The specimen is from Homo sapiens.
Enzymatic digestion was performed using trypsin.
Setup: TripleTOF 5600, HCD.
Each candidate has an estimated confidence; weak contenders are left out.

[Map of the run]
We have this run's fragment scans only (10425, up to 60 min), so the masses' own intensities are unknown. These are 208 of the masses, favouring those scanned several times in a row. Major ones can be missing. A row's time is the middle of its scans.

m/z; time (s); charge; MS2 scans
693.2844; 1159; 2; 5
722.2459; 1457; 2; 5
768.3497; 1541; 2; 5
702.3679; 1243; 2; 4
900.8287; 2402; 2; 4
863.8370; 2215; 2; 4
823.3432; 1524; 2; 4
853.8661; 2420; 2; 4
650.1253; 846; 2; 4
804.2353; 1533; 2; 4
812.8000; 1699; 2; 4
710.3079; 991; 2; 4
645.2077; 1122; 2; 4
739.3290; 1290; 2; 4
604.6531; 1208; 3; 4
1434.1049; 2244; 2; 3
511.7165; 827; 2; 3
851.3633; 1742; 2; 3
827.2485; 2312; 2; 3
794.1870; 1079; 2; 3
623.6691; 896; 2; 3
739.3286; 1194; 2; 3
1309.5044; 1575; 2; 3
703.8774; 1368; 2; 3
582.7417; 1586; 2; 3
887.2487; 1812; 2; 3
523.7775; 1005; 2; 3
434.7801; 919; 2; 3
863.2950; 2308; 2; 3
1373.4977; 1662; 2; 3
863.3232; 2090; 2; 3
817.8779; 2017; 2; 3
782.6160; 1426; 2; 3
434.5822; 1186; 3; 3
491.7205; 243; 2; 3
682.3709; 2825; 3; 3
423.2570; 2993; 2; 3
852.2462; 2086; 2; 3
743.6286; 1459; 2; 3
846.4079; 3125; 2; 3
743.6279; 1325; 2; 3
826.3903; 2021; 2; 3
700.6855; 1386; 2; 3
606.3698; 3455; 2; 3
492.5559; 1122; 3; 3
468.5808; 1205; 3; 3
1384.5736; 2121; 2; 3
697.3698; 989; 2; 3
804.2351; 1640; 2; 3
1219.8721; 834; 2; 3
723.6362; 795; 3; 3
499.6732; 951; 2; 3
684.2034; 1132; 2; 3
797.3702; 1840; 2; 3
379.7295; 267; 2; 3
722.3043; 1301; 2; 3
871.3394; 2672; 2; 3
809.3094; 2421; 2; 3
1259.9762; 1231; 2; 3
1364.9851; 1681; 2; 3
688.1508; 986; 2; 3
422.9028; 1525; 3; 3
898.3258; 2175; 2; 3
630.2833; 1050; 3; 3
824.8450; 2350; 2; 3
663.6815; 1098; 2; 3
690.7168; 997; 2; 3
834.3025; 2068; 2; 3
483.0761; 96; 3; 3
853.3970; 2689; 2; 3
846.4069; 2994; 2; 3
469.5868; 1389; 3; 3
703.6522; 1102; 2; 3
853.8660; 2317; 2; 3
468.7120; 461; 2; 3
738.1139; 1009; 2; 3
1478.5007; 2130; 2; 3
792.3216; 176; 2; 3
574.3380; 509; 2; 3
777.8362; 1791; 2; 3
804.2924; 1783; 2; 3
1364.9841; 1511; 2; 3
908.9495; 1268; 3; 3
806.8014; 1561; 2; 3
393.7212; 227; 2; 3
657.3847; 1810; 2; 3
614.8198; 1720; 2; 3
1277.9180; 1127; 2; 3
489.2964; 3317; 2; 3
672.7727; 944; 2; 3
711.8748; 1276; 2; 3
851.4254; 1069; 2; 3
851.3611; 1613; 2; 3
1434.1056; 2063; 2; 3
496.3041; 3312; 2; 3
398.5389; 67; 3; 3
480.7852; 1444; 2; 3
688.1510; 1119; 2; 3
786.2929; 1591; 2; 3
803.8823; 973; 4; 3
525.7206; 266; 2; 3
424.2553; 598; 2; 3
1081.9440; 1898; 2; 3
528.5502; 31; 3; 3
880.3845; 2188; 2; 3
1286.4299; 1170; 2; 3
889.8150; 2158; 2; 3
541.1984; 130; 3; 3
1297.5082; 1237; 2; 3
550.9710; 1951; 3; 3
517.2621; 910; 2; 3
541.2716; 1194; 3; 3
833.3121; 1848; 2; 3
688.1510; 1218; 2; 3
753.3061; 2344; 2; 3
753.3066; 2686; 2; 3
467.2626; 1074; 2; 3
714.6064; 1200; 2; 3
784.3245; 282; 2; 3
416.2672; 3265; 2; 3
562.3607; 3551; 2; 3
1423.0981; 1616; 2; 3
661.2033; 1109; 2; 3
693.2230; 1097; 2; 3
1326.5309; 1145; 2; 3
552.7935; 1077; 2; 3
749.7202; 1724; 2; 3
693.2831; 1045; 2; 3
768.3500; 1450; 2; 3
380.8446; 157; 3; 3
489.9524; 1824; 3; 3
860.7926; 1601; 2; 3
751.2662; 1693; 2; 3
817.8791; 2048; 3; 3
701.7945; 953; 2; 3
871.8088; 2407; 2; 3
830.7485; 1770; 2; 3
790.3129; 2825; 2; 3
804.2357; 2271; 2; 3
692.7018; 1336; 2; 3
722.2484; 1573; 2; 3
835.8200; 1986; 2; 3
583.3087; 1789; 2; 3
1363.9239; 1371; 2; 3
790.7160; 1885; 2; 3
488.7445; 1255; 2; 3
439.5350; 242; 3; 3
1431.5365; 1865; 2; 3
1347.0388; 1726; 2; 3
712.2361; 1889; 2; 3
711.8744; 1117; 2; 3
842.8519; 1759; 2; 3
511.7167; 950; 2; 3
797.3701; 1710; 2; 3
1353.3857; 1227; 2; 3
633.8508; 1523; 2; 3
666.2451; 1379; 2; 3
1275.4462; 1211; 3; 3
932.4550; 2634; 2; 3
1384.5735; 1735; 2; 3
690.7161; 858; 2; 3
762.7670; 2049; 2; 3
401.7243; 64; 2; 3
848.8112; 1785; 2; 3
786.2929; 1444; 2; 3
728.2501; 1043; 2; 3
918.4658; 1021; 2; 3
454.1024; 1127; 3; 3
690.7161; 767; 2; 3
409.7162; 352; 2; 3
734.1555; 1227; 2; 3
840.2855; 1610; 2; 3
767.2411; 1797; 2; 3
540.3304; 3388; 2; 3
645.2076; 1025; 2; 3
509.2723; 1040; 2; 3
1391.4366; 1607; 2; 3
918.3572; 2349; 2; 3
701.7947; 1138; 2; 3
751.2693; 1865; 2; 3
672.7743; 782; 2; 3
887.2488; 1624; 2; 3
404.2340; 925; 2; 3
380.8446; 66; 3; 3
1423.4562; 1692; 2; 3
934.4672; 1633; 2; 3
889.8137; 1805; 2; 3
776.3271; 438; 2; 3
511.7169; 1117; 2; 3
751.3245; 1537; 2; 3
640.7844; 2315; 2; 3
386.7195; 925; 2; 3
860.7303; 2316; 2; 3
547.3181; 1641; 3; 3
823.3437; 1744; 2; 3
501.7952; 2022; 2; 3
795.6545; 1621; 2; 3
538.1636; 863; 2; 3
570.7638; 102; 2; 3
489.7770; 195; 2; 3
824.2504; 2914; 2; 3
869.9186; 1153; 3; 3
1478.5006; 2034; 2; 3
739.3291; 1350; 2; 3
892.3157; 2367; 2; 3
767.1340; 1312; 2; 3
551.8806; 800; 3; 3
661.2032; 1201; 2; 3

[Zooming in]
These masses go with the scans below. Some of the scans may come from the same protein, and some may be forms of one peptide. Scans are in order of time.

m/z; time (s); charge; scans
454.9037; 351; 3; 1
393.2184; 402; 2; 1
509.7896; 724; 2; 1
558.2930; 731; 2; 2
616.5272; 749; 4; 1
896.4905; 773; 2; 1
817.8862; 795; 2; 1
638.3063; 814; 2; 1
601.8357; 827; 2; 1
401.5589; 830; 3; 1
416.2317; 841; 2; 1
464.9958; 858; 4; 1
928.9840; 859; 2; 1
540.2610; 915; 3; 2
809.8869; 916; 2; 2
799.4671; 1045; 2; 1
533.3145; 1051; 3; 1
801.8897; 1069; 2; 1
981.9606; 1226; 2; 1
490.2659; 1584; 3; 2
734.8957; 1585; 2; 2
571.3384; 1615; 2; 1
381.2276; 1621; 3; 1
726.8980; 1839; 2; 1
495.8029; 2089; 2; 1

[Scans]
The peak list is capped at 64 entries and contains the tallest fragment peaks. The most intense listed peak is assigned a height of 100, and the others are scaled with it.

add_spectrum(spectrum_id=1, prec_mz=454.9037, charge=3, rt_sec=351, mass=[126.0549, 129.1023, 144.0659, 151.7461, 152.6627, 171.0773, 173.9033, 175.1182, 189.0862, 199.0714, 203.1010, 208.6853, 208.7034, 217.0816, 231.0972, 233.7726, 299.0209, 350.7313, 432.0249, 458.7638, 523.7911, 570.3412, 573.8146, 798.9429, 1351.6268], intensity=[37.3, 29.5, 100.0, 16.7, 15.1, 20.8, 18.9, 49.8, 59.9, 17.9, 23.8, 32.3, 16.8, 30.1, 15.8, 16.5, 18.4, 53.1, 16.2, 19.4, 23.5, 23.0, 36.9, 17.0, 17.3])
Match: DTTETDLKQRR
Assignment confidence: 90%
From: von Willebrand factor A domain-containing protein 8 (VWA8, A3KMH1)
Identified fragments: [(175.12, "y1"), (350.73, "y5++"), (458.76, "y7++"), (573.81, "y9++"), (217.08, "b2"), (570.34, "y4-NH3"), (199.07, "b2-H2O"), (189.09, "a2")]

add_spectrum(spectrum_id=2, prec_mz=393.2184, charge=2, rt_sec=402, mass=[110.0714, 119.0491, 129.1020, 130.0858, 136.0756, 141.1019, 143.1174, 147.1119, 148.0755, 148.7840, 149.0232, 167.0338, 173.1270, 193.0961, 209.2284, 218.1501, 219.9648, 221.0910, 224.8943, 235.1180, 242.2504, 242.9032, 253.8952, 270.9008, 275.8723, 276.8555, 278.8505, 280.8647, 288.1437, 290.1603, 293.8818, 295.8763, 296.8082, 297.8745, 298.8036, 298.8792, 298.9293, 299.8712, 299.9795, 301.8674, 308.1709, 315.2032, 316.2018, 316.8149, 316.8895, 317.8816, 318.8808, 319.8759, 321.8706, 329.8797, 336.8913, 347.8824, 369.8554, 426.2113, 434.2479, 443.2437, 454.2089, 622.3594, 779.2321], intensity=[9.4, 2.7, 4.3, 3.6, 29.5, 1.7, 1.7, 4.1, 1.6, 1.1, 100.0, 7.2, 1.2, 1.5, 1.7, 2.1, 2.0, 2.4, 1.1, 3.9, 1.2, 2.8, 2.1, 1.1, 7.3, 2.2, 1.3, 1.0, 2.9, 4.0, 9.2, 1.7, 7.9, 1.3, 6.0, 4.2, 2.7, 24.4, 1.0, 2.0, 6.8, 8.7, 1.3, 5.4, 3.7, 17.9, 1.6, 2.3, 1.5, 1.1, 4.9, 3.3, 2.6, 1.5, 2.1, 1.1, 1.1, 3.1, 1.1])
Match: YGIHPAK
Assignment confidence: 98%
From: von Willebrand factor A domain-containing protein 8 (VWA8, A3KMH1)
Identified fragments: [(147.11, "y1"), (218.15, "y2"), (315.20, "y3"), (622.36, "y6"), (221.09, "b2"), (129.10, "y1-H2O"), (130.09, "y1-NH3"), (434.25, "y4-H2O"), (193.10, "a2"), (110.07, "immonium H"), (136.08, "immonium Y")]

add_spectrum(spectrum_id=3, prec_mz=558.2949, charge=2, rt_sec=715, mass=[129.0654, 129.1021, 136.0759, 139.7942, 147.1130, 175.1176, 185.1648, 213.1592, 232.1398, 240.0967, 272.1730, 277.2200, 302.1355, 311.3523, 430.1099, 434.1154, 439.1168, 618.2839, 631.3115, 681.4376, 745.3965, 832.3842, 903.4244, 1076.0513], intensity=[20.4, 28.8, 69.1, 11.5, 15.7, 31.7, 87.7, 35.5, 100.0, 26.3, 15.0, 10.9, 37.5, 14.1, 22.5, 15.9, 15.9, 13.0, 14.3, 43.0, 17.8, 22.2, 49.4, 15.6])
Match: IVANSANVN[+0.9840]GR
Assignment confidence: 98%
From: von Willebrand factor A domain-containing protein 8 (VWA8, A3KMH1)
Identified fragments: [(175.12, "y1"), (232.14, "y2"), (631.31, "y6"), (832.38, "y8"), (903.42, "y9"), (213.16, "b2"), (185.16, "a2")]

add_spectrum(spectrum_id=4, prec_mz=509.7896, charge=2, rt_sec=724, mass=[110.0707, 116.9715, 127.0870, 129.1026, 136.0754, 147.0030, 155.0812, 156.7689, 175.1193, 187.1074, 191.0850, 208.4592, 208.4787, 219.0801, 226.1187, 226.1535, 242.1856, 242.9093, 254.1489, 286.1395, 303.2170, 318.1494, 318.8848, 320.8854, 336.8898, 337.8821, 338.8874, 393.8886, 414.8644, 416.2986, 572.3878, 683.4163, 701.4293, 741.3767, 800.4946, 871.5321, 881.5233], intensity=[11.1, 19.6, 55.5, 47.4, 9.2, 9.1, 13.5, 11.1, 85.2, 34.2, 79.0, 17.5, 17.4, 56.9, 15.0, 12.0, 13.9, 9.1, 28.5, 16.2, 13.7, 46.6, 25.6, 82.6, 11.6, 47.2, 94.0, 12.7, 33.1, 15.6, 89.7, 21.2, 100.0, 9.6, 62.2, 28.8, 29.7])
Match: M[+15.9949]AVEGVLKR
Assignment confidence: 99%
From: von Willebrand factor A domain-containing protein 8 (VWA8, A3KMH1)
Identified fragments: [(175.12, "y1"), (303.22, "y2"), (416.30, "y3"), (572.39, "y5"), (701.43, "y6"), (800.49, "y7"), (871.53, "y8"), (219.08, "b2"), (318.15, "b3"), (683.42, "y6-H2O"), (155.08, "b2-CH4SO"), (254.15, "b3-CH4SO"), (191.09, "a2"), (242.19, "LK internal"), (286.14, "VEG internal")]

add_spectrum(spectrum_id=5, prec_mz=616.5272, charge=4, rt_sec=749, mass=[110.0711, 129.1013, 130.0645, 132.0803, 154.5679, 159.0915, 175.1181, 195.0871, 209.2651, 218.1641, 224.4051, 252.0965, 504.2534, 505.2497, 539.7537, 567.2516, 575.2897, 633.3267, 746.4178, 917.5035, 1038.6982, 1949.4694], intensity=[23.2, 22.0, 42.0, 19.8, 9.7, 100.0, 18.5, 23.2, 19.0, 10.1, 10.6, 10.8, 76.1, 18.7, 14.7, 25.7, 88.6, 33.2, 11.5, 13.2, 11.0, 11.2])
Match: HGKEDPDNM[+15.9949]PHVGGNTWAGGTGGR
Assignment confidence: 55%
From: von Willebrand factor A domain-containing protein 8 (VWA8, A3KMH1), if the peptide is right
Identified fragments: [(175.12, "y1"), (504.25, "y6"), (575.29, "y7"), (195.09, "b2"), (567.25, "b5"), (110.07, "immonium H"), (159.09, "immonium W")]

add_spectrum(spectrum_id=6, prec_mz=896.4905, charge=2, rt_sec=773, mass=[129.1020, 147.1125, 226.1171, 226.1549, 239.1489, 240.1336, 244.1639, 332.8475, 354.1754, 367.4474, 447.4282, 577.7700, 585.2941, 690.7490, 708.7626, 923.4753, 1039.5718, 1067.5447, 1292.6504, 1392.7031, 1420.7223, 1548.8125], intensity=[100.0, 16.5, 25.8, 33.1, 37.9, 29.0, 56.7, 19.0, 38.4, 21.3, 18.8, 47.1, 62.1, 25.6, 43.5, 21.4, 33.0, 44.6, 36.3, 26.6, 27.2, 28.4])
Match: RGELEPQLGSPQQKPK
Assignment confidence: 90%
From: von Willebrand factor A domain-containing protein 8 (VWA8, A3KMH1)
Identified fragments: [(147.11, "y1"), (244.16, "y2"), (585.29, "b5"), (1067.54, "b10"), (1292.65, "b12"), (1420.72, "b13"), (1548.81, "b14"), (129.10, "y1-H2O"), (226.15, "y2-H2O"), (354.18, "PQQ internal")]

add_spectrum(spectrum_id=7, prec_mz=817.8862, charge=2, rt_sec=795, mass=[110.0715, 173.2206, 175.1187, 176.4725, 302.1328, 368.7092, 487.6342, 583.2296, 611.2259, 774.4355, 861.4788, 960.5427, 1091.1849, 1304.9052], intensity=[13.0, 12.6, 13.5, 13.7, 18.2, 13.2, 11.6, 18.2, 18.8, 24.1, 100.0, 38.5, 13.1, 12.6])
Match: M[+15.9949]M[+15.9949]ENHVSQASVTIR
Assignment confidence: 85%
From: von Willebrand factor A domain-containing protein 8 (VWA8, A3KMH1)
Identified fragments: [(175.12, "y1"), (774.44, "y7"), (861.48, "y8"), (960.54, "y9"), (611.23, "b5-CH4SO"), (110.07, "immonium H")]

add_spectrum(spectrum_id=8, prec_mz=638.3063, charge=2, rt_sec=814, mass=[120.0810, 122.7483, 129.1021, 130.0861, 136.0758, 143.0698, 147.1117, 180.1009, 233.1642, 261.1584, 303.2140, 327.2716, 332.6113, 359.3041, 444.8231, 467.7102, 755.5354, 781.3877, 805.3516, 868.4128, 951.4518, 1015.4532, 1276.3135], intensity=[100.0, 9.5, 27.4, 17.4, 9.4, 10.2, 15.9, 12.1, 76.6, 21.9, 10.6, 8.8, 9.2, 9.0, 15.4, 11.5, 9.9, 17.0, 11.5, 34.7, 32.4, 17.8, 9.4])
Match: FLM[+15.9949]SAERYDK
Assignment confidence: 90%
From: von Willebrand factor A domain-containing protein 8 (VWA8, A3KMH1)
Identified fragments: [(147.11, "y1"), (781.39, "y6"), (868.41, "y7"), (1015.45, "y8"), (261.16, "b2"), (129.10, "y1-H2O"), (130.09, "y1-NH3"), (951.45, "y8-CH4SO"), (233.16, "a2"), (120.08, "immonium F"), (136.08, "immonium Y")]

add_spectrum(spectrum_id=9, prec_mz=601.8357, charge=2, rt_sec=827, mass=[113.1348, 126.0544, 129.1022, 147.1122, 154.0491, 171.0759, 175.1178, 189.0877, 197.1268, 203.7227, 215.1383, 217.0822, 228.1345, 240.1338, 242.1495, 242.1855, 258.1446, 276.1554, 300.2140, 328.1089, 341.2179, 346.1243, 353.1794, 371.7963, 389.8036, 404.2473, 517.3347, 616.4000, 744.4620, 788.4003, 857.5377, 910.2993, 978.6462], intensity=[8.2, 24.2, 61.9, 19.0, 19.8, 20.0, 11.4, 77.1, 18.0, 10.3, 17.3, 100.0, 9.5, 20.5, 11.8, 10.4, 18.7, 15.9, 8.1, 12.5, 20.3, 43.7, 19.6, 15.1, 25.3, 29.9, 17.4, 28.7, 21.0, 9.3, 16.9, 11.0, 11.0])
Match: SEEIQVIKEK
Assignment confidence: 99%
From: von Willebrand factor A domain-containing protein 8 (VWA8, A3KMH1)
Identified fragments: [(147.11, "y1"), (276.16, "y2"), (404.25, "y3"), (517.33, "y4"), (616.40, "y5"), (744.46, "y6"), (857.54, "y7"), (217.08, "b2"), (346.12, "b3"), (129.10, "y1-H2O"), (258.14, "y2-H2O"), (328.11, "b3-H2O"), (189.09, "a2"), (228.13, "QV internal"), (242.15, "IQ internal"), (242.19, "IK internal"), (341.22, "IQV internal")]

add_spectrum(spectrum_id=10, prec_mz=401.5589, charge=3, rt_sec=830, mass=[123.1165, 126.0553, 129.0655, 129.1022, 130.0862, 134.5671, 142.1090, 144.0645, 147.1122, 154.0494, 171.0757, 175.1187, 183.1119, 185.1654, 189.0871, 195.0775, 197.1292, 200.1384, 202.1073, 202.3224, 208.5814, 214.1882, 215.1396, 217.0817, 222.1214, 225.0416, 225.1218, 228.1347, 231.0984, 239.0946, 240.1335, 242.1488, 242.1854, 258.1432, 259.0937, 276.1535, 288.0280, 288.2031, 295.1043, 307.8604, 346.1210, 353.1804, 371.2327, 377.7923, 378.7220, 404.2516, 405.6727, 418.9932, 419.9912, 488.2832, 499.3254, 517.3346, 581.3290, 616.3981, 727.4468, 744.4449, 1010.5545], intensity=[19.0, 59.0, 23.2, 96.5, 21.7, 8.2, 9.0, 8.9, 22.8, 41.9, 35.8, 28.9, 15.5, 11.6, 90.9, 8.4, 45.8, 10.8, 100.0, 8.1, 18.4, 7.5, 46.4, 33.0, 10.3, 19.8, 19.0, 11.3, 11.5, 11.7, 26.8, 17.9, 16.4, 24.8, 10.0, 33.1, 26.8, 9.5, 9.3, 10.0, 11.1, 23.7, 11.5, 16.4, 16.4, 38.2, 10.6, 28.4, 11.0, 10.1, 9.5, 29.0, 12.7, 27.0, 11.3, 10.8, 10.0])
The same neutral mass as scan 9, in a different charge state and at about the same time. Recurring here: that scan's b2, b3, y1, y2, y3, y4 and y5.
Match: SEEIQVIKEK
Assignment confidence: 99%
From: von Willebrand factor A domain-containing protein 8 (VWA8, A3KMH1)
Identified fragments: [(147.11, "y1"), (276.15, "y2"), (404.25, "y3"), (517.33, "y4"), (616.40, "y5"), (217.08, "b2"), (346.12, "b3"), (129.10, "y1-H2O"), (130.09, "y1-NH3"), (258.14, "y2-H2O"), (499.33, "y4-H2O"), (727.45, "y6-NH3"), (189.09, "a2")]

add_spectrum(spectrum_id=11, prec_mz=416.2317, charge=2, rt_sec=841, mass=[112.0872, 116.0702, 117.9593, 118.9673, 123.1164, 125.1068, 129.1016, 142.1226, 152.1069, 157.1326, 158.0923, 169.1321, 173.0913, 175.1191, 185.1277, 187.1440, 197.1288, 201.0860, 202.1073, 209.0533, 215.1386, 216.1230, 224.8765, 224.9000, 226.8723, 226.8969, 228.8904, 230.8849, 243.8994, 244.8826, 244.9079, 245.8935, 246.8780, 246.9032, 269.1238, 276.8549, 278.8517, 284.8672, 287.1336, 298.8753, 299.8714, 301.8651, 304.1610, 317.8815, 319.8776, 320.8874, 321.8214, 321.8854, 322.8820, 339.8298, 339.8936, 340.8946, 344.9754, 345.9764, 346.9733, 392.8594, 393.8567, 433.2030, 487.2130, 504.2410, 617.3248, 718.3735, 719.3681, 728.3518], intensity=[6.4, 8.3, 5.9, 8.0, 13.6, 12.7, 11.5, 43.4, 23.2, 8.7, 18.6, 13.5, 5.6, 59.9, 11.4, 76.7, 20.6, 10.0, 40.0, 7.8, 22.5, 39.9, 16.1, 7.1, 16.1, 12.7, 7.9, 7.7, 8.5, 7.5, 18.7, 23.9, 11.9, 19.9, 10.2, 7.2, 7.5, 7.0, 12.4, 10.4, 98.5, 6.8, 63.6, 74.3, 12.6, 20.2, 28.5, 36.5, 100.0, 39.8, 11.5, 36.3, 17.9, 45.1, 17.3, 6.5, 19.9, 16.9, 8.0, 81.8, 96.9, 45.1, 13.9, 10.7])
Match: LTIAEER
Assignment confidence: 98%
From: Small ribosomal subunit protein eS4, X isoform (RPS4X, P62701) (or a close relative)
Identified fragments: [(175.12, "y1"), (304.16, "y2"), (433.20, "y3"), (504.24, "y4"), (617.32, "y5"), (718.37, "y6"), (215.14, "b2"), (158.09, "y1-NH3"), (287.13, "y2-NH3"), (487.21, "y4-NH3"), (197.13, "b2-H2O"), (187.14, "a2"), (112.09, "immonium R-NH3")]

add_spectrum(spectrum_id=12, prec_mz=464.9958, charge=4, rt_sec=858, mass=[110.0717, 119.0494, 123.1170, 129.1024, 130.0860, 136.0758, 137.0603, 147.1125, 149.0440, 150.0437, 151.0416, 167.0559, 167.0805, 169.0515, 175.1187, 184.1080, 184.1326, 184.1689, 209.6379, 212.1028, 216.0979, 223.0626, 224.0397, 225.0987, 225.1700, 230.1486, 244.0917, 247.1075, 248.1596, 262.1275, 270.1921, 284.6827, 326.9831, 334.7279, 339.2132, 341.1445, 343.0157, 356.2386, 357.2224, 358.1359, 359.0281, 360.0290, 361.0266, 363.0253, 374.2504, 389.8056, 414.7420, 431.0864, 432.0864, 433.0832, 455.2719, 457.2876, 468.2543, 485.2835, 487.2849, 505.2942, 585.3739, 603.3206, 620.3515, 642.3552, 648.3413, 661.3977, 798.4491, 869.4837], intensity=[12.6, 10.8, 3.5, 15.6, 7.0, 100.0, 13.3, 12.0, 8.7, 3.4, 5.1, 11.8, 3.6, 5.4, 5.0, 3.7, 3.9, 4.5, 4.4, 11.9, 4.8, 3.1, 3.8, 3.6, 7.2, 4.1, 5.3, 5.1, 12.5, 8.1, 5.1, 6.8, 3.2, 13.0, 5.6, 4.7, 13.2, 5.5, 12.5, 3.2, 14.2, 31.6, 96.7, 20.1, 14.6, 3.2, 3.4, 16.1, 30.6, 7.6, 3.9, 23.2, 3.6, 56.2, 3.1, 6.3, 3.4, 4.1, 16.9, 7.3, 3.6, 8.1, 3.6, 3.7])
Match: RLSQYPNENLHSAVTK
Assignment confidence: 99%
From: von Willebrand factor A domain-containing protein 8 (VWA8, A3KMH1)
Identified fragments: [(147.11, "y1"), (248.16, "y2"), (209.64, "y4++"), (505.29, "y5"), (642.36, "y6"), (869.48, "y8"), (270.19, "b2"), (357.22, "b3"), (485.28, "b4"), (648.34, "b5"), (129.10, "y1-H2O"), (130.09, "y1-NH3"), (230.15, "y2-H2O"), (487.28, "y5-H2O"), (339.21, "b3-H2O"), (468.25, "b4-NH3"), (457.29, "a4"), (620.35, "a5"), (341.14, "PNE internal"), (358.14, "NEN internal"), (110.07, "immonium H"), (136.08, "immonium Y")]

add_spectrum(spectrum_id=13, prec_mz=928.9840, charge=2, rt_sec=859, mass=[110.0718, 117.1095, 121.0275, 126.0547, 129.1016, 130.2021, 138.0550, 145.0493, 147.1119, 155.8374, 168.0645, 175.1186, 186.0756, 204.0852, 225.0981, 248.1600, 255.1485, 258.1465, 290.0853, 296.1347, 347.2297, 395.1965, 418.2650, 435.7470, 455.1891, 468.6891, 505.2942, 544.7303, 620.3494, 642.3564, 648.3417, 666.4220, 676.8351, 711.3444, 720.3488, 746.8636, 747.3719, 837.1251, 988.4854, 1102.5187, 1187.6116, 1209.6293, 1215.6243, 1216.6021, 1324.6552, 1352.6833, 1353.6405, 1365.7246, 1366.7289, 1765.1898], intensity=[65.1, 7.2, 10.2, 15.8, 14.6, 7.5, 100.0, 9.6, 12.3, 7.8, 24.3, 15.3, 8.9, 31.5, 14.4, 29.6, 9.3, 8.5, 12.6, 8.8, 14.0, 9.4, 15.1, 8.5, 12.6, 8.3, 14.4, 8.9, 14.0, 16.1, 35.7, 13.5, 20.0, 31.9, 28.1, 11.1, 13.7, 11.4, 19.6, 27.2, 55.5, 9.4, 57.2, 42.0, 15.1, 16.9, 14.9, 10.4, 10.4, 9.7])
Same neutral mass as scan 12, at another charge and at about the same time. The peaks in common include scan 12's b5, y1, y2, y5 and y6.
Match: RLSQYPNENLHSAVTK
Assignment confidence: 99%
From: von Willebrand factor A domain-containing protein 8 (VWA8, A3KMH1)
Identified fragments: [(147.11, "y1"), (248.16, "y2"), (347.23, "y3"), (418.27, "y4"), (505.29, "y5"), (642.36, "y6"), (1209.63, "y11"), (648.34, "b5"), (988.49, "b8"), (1102.52, "b9"), (1215.62, "b10"), (1352.68, "b11"), (676.84, "b11++"), (720.35, "b12++"), (129.10, "y1-H2O"), (711.34, "b12-H2O++"), (746.86, "b13-H2O++"), (747.37, "b13-NH3++"), (620.35, "a5"), (1187.61, "a10"), (225.10, "HS internal"), (258.15, "SAV internal"), (296.13, "HSA internal"), (455.19, "PNEN internal"), (110.07, "immonium H")]

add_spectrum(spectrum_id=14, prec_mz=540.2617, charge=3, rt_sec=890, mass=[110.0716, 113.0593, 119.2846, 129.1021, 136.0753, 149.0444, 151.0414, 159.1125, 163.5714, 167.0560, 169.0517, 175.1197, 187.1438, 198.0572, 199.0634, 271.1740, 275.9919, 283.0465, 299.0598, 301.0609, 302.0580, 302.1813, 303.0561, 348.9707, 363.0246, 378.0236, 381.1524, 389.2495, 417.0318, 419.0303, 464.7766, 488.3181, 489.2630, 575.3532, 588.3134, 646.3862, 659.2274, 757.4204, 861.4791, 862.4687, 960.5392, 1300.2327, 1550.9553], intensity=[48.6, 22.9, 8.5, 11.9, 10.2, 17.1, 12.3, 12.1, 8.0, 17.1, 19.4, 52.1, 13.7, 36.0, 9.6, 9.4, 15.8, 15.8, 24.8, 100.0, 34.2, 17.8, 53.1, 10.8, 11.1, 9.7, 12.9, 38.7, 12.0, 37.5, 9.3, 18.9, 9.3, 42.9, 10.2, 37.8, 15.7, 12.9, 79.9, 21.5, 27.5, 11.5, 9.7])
Relative to scan 7, this peptide measures about 15.99 Da lighter. The peaks in common include that scan's y1, y8 and y9.
Match: M[+15.9949]MENHVSQASVTIR
Assignment confidence: 50%
Not ruled out: MM[+15.9949]ENHVSQASVTIR, probability 45%
From: von Willebrand factor A domain-containing protein 8 (VWA8, A3KMH1)
Identified fragments (top candidate): [(175.12, "y1"), (389.25, "y3"), (488.32, "y4"), (575.35, "y5"), (646.39, "y6"), (861.48, "y8"), (960.54, "y9"), (659.23, "b5"), (271.17, "y2-NH3"), (757.42, "y7-NH3"), (381.15, "ENH internal"), (110.07, "immonium H")]

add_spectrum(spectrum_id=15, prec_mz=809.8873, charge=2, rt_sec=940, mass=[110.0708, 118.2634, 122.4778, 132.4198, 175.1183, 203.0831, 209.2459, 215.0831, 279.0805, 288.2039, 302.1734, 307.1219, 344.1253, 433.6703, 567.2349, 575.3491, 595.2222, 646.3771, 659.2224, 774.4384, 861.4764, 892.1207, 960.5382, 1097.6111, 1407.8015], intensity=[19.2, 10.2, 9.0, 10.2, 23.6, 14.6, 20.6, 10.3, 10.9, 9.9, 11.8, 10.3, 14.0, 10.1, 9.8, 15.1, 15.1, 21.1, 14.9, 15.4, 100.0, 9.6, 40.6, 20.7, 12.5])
Relative to scan 7, this peptide measures about 16.00 Da lighter. The peaks in common include that scan's y1, y7, y8 and y9.
Match: MM[+15.9949]ENHVSQASVTIR
Assignment confidence: 55%
Not ruled out: M[+15.9949]MENHVSQASVTIR, probability 45%
From: von Willebrand factor A domain-containing protein 8 (VWA8, A3KMH1)
Identified fragments (top candidate): [(175.12, "y1"), (288.20, "y2"), (575.35, "y5"), (646.38, "y6"), (774.44, "y7"), (861.48, "y8"), (960.54, "y9"), (1097.61, "y10"), (279.08, "b2"), (659.22, "b5"), (215.08, "b2-CH4SO"), (344.13, "b3-CH4SO"), (595.22, "b5-CH4SO"), (110.07, "immonium H")]

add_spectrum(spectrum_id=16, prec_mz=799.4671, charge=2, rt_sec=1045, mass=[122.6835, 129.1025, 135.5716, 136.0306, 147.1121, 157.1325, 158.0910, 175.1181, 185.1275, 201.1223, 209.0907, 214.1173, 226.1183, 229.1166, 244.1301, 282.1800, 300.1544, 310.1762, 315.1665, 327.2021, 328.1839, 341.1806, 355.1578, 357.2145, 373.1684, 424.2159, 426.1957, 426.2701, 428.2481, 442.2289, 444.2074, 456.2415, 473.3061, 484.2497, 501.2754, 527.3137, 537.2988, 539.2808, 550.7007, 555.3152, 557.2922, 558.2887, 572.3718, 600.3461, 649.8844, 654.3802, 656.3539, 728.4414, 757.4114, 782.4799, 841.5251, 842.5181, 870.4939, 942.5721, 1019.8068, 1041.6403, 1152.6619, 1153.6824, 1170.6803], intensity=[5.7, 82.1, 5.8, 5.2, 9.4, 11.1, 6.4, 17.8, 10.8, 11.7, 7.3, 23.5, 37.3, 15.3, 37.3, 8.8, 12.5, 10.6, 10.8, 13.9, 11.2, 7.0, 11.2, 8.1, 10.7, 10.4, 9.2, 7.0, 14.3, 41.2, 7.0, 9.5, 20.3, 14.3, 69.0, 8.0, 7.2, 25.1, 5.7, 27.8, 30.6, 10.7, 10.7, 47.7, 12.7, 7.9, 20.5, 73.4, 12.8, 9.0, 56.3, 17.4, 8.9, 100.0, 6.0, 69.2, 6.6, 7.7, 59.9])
Match: IADKEVTIKVPAGTR
Assignment confidence: 99%
From: von Willebrand factor A domain-containing protein 8 (VWA8, A3KMH1)
Identified fragments: [(175.12, "y1"), (501.28, "y5"), (600.35, "y6"), (728.44, "y7"), (841.53, "y8"), (942.57, "y9"), (1041.64, "y10"), (1170.68, "y11"), (649.88, "y12++"), (185.13, "b2"), (300.15, "b3"), (428.25, "b4"), (557.29, "b5"), (656.35, "b6"), (757.41, "b7"), (870.49, "b8"), (158.09, "y1-NH3"), (484.25, "y5-NH3"), (1152.66, "y11-H2O"), (539.28, "b5-H2O"), (157.13, "a2"), (201.12, "VT internal"), (226.12, "PAG internal"), (229.12, "EV internal"), (244.13, "DK internal"), (315.17, "ADK internal"), (355.16, "DKE-H2O internal"), (357.21, "KEV internal"), (373.17, "DKE internal"), (444.21, "ADKE internal")]

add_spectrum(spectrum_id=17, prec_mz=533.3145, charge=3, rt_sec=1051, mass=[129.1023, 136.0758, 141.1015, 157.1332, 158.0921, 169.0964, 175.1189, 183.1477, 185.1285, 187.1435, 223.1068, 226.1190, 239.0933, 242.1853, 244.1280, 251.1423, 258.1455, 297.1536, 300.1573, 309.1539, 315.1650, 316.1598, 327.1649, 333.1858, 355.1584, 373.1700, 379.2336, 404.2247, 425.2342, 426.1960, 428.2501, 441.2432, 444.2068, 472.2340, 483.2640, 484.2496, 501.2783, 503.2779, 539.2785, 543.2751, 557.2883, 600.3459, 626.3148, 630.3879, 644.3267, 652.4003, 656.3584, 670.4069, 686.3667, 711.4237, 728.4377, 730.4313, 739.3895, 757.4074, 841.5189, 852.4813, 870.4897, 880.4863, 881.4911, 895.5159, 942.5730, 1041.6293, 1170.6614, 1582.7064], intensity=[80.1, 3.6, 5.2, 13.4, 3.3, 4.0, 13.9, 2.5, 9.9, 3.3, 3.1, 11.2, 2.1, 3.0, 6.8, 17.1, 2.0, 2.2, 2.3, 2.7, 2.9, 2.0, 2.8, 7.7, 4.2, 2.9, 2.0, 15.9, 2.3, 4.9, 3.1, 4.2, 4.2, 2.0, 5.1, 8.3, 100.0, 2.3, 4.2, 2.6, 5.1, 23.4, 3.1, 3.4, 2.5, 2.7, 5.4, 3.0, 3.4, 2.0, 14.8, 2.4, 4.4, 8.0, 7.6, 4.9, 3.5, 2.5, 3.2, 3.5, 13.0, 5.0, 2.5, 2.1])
Same neutral mass as scan 16, in a different charge state and at about the same time. The peaks in common include scan 16's b8, y1, y5, y6, y7, y8, y9 and y10.
Match: IADKEVTIKVPAGTR
Assignment confidence: 99%
From: von Willebrand factor A domain-containing protein 8 (VWA8, A3KMH1)
Identified fragments: [(175.12, "y1"), (333.19, "y3"), (404.22, "y4"), (501.28, "y5"), (251.14, "y5++"), (600.35, "y6"), (728.44, "y7"), (841.52, "y8"), (942.57, "y9"), (1041.63, "y10"), (185.13, "b2"), (300.16, "b3"), (428.25, "b4"), (557.29, "b5"), (656.36, "b6"), (757.41, "b7"), (870.49, "b8"), (158.09, "y1-NH3"), (316.16, "y3-NH3"), (483.26, "y5-H2O"), (484.25, "y5-NH3"), (711.42, "y7-NH3"), (539.28, "b5-H2O"), (739.39, "b7-H2O"), (852.48, "b8-H2O"), (157.13, "a2"), (141.10, "PA-CO internal"), (169.10, "PA internal"), (226.12, "PAG internal"), (242.19, "IK internal"), (244.13, "DK internal"), (258.15, "KE internal"), (315.17, "ADK internal"), (327.16, "PAGT internal"), (355.16, "DKE-H2O internal"), (373.17, "DKE internal"), (444.21, "ADKE internal")]

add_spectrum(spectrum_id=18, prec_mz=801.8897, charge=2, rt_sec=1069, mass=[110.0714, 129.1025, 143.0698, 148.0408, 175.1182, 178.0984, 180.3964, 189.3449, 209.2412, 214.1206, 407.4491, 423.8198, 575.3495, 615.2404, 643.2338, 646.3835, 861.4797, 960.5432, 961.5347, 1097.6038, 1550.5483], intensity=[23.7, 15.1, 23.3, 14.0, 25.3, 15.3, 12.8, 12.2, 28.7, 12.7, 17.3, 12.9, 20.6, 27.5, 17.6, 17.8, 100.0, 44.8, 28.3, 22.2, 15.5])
Against scan 7, the neutral mass is about 31.99 Da lighter. Shared peaks include scan 7's y1, y8 and y9.
Match: MMENHVSQASVTIR
Assignment confidence: 90%
From: von Willebrand factor A domain-containing protein 8 (VWA8, A3KMH1)
Identified fragments: [(175.12, "y1"), (575.35, "y5"), (646.38, "y6"), (861.48, "y8"), (960.54, "y9"), (1097.60, "y10"), (643.23, "b5"), (615.24, "a5"), (110.07, "immonium H")]

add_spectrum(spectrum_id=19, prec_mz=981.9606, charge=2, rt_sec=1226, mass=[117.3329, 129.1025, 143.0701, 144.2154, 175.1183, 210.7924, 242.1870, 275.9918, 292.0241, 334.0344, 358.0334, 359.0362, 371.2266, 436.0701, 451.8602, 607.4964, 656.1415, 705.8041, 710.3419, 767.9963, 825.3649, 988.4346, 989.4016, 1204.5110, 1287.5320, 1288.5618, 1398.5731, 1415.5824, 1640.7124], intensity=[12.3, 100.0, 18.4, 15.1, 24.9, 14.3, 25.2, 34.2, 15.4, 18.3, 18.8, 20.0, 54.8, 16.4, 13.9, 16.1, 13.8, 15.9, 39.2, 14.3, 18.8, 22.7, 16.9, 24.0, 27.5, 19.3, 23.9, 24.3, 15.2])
Match: LKEIQM[+15.9949]SEYDAATYER
Assignment confidence: 90%
From: von Willebrand factor A domain-containing protein 8 (VWA8, A3KMH1)
Identified fragments: [(175.12, "y1"), (710.34, "y6"), (825.36, "y7"), (988.43, "y8"), (1204.51, "y10"), (242.19, "b2"), (371.23, "b3")]

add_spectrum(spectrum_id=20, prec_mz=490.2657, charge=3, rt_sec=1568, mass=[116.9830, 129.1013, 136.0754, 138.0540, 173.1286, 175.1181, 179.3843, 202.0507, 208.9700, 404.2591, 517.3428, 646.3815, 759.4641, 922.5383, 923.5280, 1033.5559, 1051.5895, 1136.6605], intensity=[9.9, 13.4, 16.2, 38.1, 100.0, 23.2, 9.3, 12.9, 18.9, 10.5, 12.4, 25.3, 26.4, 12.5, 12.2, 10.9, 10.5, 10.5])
Match: SIAM[+15.9949]QYLELTKR
Assignment confidence: 99%
From: von Willebrand factor A domain-containing protein 8 (VWA8, A3KMH1)
Identified fragments: [(175.12, "y1"), (404.26, "y3"), (517.34, "y4"), (646.38, "y5"), (759.46, "y6"), (922.54, "y7"), (1033.56, "y8-NH3"), (173.13, "a2"), (136.08, "immonium Y")]

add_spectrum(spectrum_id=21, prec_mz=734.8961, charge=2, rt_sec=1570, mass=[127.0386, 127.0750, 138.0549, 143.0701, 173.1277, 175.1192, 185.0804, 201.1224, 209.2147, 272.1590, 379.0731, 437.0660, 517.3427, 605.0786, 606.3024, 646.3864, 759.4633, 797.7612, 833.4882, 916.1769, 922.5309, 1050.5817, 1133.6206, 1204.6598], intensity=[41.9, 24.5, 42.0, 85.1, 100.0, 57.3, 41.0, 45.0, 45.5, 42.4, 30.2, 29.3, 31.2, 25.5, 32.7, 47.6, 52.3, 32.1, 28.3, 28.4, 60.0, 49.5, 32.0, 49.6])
The same neutral mass as scan 20, at another charge and at about the same time. The peaks in common include that scan's y1, y4, y5, y6 and y7.
Match: SIAM[+15.9949]QYLELTKR
Assignment confidence: 99%
From: von Willebrand factor A domain-containing protein 8 (VWA8, A3KMH1)
Identified fragments: [(175.12, "y1"), (517.34, "y4"), (646.39, "y5"), (759.46, "y6"), (922.53, "y7"), (1050.58, "y8"), (201.12, "b2"), (272.16, "b3"), (1133.62, "y9-CH4SO"), (1204.66, "y10-CH4SO"), (173.13, "a2")]

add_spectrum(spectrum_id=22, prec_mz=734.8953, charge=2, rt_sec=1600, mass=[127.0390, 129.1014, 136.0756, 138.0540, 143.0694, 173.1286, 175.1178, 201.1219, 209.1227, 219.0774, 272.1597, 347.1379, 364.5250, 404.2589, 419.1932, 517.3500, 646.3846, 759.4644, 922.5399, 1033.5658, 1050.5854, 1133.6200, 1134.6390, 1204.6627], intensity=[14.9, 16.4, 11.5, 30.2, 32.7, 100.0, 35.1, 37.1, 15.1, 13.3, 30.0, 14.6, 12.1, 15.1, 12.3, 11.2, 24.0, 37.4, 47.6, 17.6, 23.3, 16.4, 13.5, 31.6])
Same neutral mass as scan 20, at another charge. Shared peaks include scan 20's y1, y3, y5 and y6.
Match: SIAM[+15.9949]QYLELTKR
Assignment confidence: 99%
From: von Willebrand factor A domain-containing protein 8 (VWA8, A3KMH1)
Identified fragments: [(175.12, "y1"), (404.26, "y3"), (646.38, "y5"), (759.46, "y6"), (1050.59, "y8"), (201.12, "b2"), (272.16, "b3"), (419.19, "b4"), (1033.57, "y8-NH3"), (1133.62, "y9-CH4SO"), (1204.66, "y10-CH4SO"), (173.13, "a2"), (219.08, "AM[+15.9949] internal"), (347.14, "AM[+15.9949]Q internal"), (136.08, "immonium Y")]

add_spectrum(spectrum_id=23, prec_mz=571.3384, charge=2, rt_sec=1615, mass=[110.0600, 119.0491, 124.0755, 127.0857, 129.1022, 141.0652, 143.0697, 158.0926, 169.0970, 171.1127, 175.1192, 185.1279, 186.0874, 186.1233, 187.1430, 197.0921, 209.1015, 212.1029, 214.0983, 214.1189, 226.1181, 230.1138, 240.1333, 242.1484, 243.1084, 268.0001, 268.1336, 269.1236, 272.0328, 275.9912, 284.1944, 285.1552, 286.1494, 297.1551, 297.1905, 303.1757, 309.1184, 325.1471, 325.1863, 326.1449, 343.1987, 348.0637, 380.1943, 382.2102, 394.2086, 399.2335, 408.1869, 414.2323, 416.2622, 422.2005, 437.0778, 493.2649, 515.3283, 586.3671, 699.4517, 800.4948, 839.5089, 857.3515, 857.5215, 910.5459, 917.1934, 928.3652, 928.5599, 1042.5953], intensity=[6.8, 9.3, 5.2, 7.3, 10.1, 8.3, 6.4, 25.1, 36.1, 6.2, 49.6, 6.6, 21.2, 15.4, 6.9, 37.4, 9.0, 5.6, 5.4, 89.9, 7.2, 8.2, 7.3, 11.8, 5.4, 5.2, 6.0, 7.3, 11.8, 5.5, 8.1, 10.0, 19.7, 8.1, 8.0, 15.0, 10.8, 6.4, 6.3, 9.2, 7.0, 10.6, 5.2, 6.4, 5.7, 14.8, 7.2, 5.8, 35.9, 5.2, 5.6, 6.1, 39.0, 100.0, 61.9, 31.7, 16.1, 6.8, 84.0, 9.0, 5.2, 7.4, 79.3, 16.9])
Match: VNAGTLAVLQR
Assignment confidence: 99%
From: von Willebrand factor A domain-containing protein 8 (VWA8, A3KMH1)
Identified fragments: [(175.12, "y1"), (303.18, "y2"), (416.26, "y3"), (515.33, "y4"), (586.37, "y5"), (699.45, "y6"), (800.49, "y7"), (857.52, "y8"), (928.56, "y9"), (1042.60, "y10"), (214.12, "b2"), (285.16, "b3"), (839.51, "b9"), (158.09, "y1-NH3"), (286.15, "y2-NH3"), (399.23, "y3-NH3"), (910.55, "y9-H2O"), (197.09, "b2-NH3"), (268.13, "b3-NH3"), (325.15, "b4-NH3"), (186.12, "a2"), (171.11, "AV internal"), (185.13, "LA internal"), (186.09, "NA internal"), (212.10, "AGT-H2O internal"), (230.11, "AGT internal"), (242.15, "LQ internal"), (243.11, "NAG internal"), (284.19, "LAV internal"), (343.20, "AGTL internal")]

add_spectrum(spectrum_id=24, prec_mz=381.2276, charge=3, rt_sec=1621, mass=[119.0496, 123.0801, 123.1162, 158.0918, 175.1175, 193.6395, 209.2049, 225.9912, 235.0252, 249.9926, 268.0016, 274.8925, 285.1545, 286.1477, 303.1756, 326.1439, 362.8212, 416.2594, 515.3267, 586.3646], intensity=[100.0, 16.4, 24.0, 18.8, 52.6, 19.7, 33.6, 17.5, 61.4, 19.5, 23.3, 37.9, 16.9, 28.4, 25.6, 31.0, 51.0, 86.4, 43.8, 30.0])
Same neutral mass as scan 23, at another charge and at about the same time. Shared peaks include scan 23's b3, y1, y2, y3, y4 and y5.
Match: VNAGTLAVLQR
Assignment confidence: 99%
From: von Willebrand factor A domain-containing protein 8 (VWA8, A3KMH1)
Identified fragments: [(175.12, "y1"), (303.18, "y2"), (416.26, "y3"), (515.33, "y4"), (586.36, "y5"), (285.15, "b3"), (158.09, "y1-NH3"), (286.15, "y2-NH3")]

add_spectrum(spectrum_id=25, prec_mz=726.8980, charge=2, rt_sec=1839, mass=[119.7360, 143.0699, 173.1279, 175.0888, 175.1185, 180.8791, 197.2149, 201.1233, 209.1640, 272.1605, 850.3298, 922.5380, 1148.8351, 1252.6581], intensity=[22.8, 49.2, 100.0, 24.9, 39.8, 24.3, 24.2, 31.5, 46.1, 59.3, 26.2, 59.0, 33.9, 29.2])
Relative to scan 22, this peptide measures about 15.99 Da lighter. The peaks in common include that scan's b2, b3 and y1.
Match: SIAMQYLELTKR
Assignment confidence: 90%
From: von Willebrand factor A domain-containing protein 8 (VWA8, A3KMH1)
Identified fragments: [(175.12, "y1"), (922.54, "y7"), (1252.66, "y10"), (201.12, "b2"), (272.16, "b3"), (173.13, "a2")]

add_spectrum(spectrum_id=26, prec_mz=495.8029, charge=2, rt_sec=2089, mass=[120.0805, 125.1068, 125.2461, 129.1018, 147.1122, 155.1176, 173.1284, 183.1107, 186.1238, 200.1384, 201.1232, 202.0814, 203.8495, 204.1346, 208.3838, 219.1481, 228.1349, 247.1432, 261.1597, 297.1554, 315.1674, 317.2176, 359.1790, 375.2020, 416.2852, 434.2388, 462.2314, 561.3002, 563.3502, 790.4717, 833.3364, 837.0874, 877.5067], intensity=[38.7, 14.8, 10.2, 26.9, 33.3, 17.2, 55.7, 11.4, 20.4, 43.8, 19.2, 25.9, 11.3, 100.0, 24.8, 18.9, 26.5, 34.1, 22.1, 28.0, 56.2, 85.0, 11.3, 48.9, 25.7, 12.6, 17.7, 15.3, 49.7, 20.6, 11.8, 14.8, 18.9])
Match: LSNIFVIGK
Assignment confidence: 99%
From: Small ribosomal subunit protein eS4, X isoform (RPS4X, P62701)
Identified fragments: [(147.11, "y1"), (204.13, "y2"), (317.22, "y3"), (416.29, "y4"), (563.35, "y5"), (790.47, "y7"), (877.51, "y8"), (201.12, "b2"), (315.17, "b3"), (129.10, "y1-H2O"), (186.12, "y2-H2O"), (183.11, "b2-H2O"), (297.16, "b3-H2O"), (173.13, "a2"), (200.14, "NI-CO internal"), (202.08, "SN internal"), (219.15, "FV-CO internal"), (228.13, "NI internal"), (247.14, "FV internal"), (261.16, "IF internal"), (375.20, "NIF internal"), (462.23, "SNIF internal"), (120.08, "immonium F")]

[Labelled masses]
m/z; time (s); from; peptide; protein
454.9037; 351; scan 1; DTTETDLKQRR; VWA8
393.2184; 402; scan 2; YGIHPAK; VWA8
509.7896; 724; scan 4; M[+15.9949]AVEGVLKR; VWA8
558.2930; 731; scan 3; IVANSANVN[+0.9840]GR; VWA8
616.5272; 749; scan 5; HGKEDPDNM[+15.9949]PHVGGNTWAGGTGGR (uncertain); VWA8, if the peptide is right
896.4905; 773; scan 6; RGELEPQLGSPQQKPK; VWA8
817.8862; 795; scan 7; M[+15.9949]M[+15.9949]ENHVSQASVTIR; VWA8
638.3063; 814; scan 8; FLM[+15.9949]SAERYDK; VWA8
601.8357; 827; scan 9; SEEIQVIKEK; VWA8
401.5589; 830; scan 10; SEEIQVIKEK; VWA8
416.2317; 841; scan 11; LTIAEER; RPS4X (or a close relative)
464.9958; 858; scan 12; RLSQYPNENLHSAVTK; VWA8
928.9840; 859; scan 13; RLSQYPNENLHSAVTK; VWA8
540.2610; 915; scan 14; M[+15.9949]MENHVSQASVTIR (site uncertain); VWA8
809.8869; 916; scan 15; MM[+15.9949]ENHVSQASVTIR (site uncertain); VWA8
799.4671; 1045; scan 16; IADKEVTIKVPAGTR; VWA8
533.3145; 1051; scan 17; IADKEVTIKVPAGTR; VWA8
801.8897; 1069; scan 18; MMENHVSQASVTIR; VWA8
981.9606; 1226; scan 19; LKEIQM[+15.9949]SEYDAATYER; VWA8
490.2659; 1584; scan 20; SIAM[+15.9949]QYLELTKR; VWA8
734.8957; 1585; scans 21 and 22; SIAM[+15.9949]QYLELTKR; VWA8
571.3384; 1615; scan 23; VNAGTLAVLQR; VWA8
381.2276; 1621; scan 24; VNAGTLAVLQR; VWA8
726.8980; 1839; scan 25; SIAMQYLELTKR; VWA8
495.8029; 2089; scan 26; LSNIFVIGK; RPS4X

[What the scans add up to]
- Scans 1, 2, 3, 4, 6, 7, 8, 9, 10, 12, 13, 14, 15, 16, 17, 18, 19, 20, 21, 22, 23, 24 and 25: 13 peptides of von Willebrand factor A domain-containing protein 8 (VWA8, A3KMH1). These scans cover residues 118-129, 139-149, 205-214, 353-361, 382-410, 519-529, 614-623, 668-683, 877-887, 1627-1642, 1698-1713 and 1837-1843 of its 1905 residues. Scan 5 may belong here too.
- Scans 11 and 26: 2 peptides of Small ribosomal subunit protein eS4, X isoform (RPS4X, P62701). These scans cover residues 222-230 and 246-252 of its 263 residues. 1 of the peptides could also come from a close relative.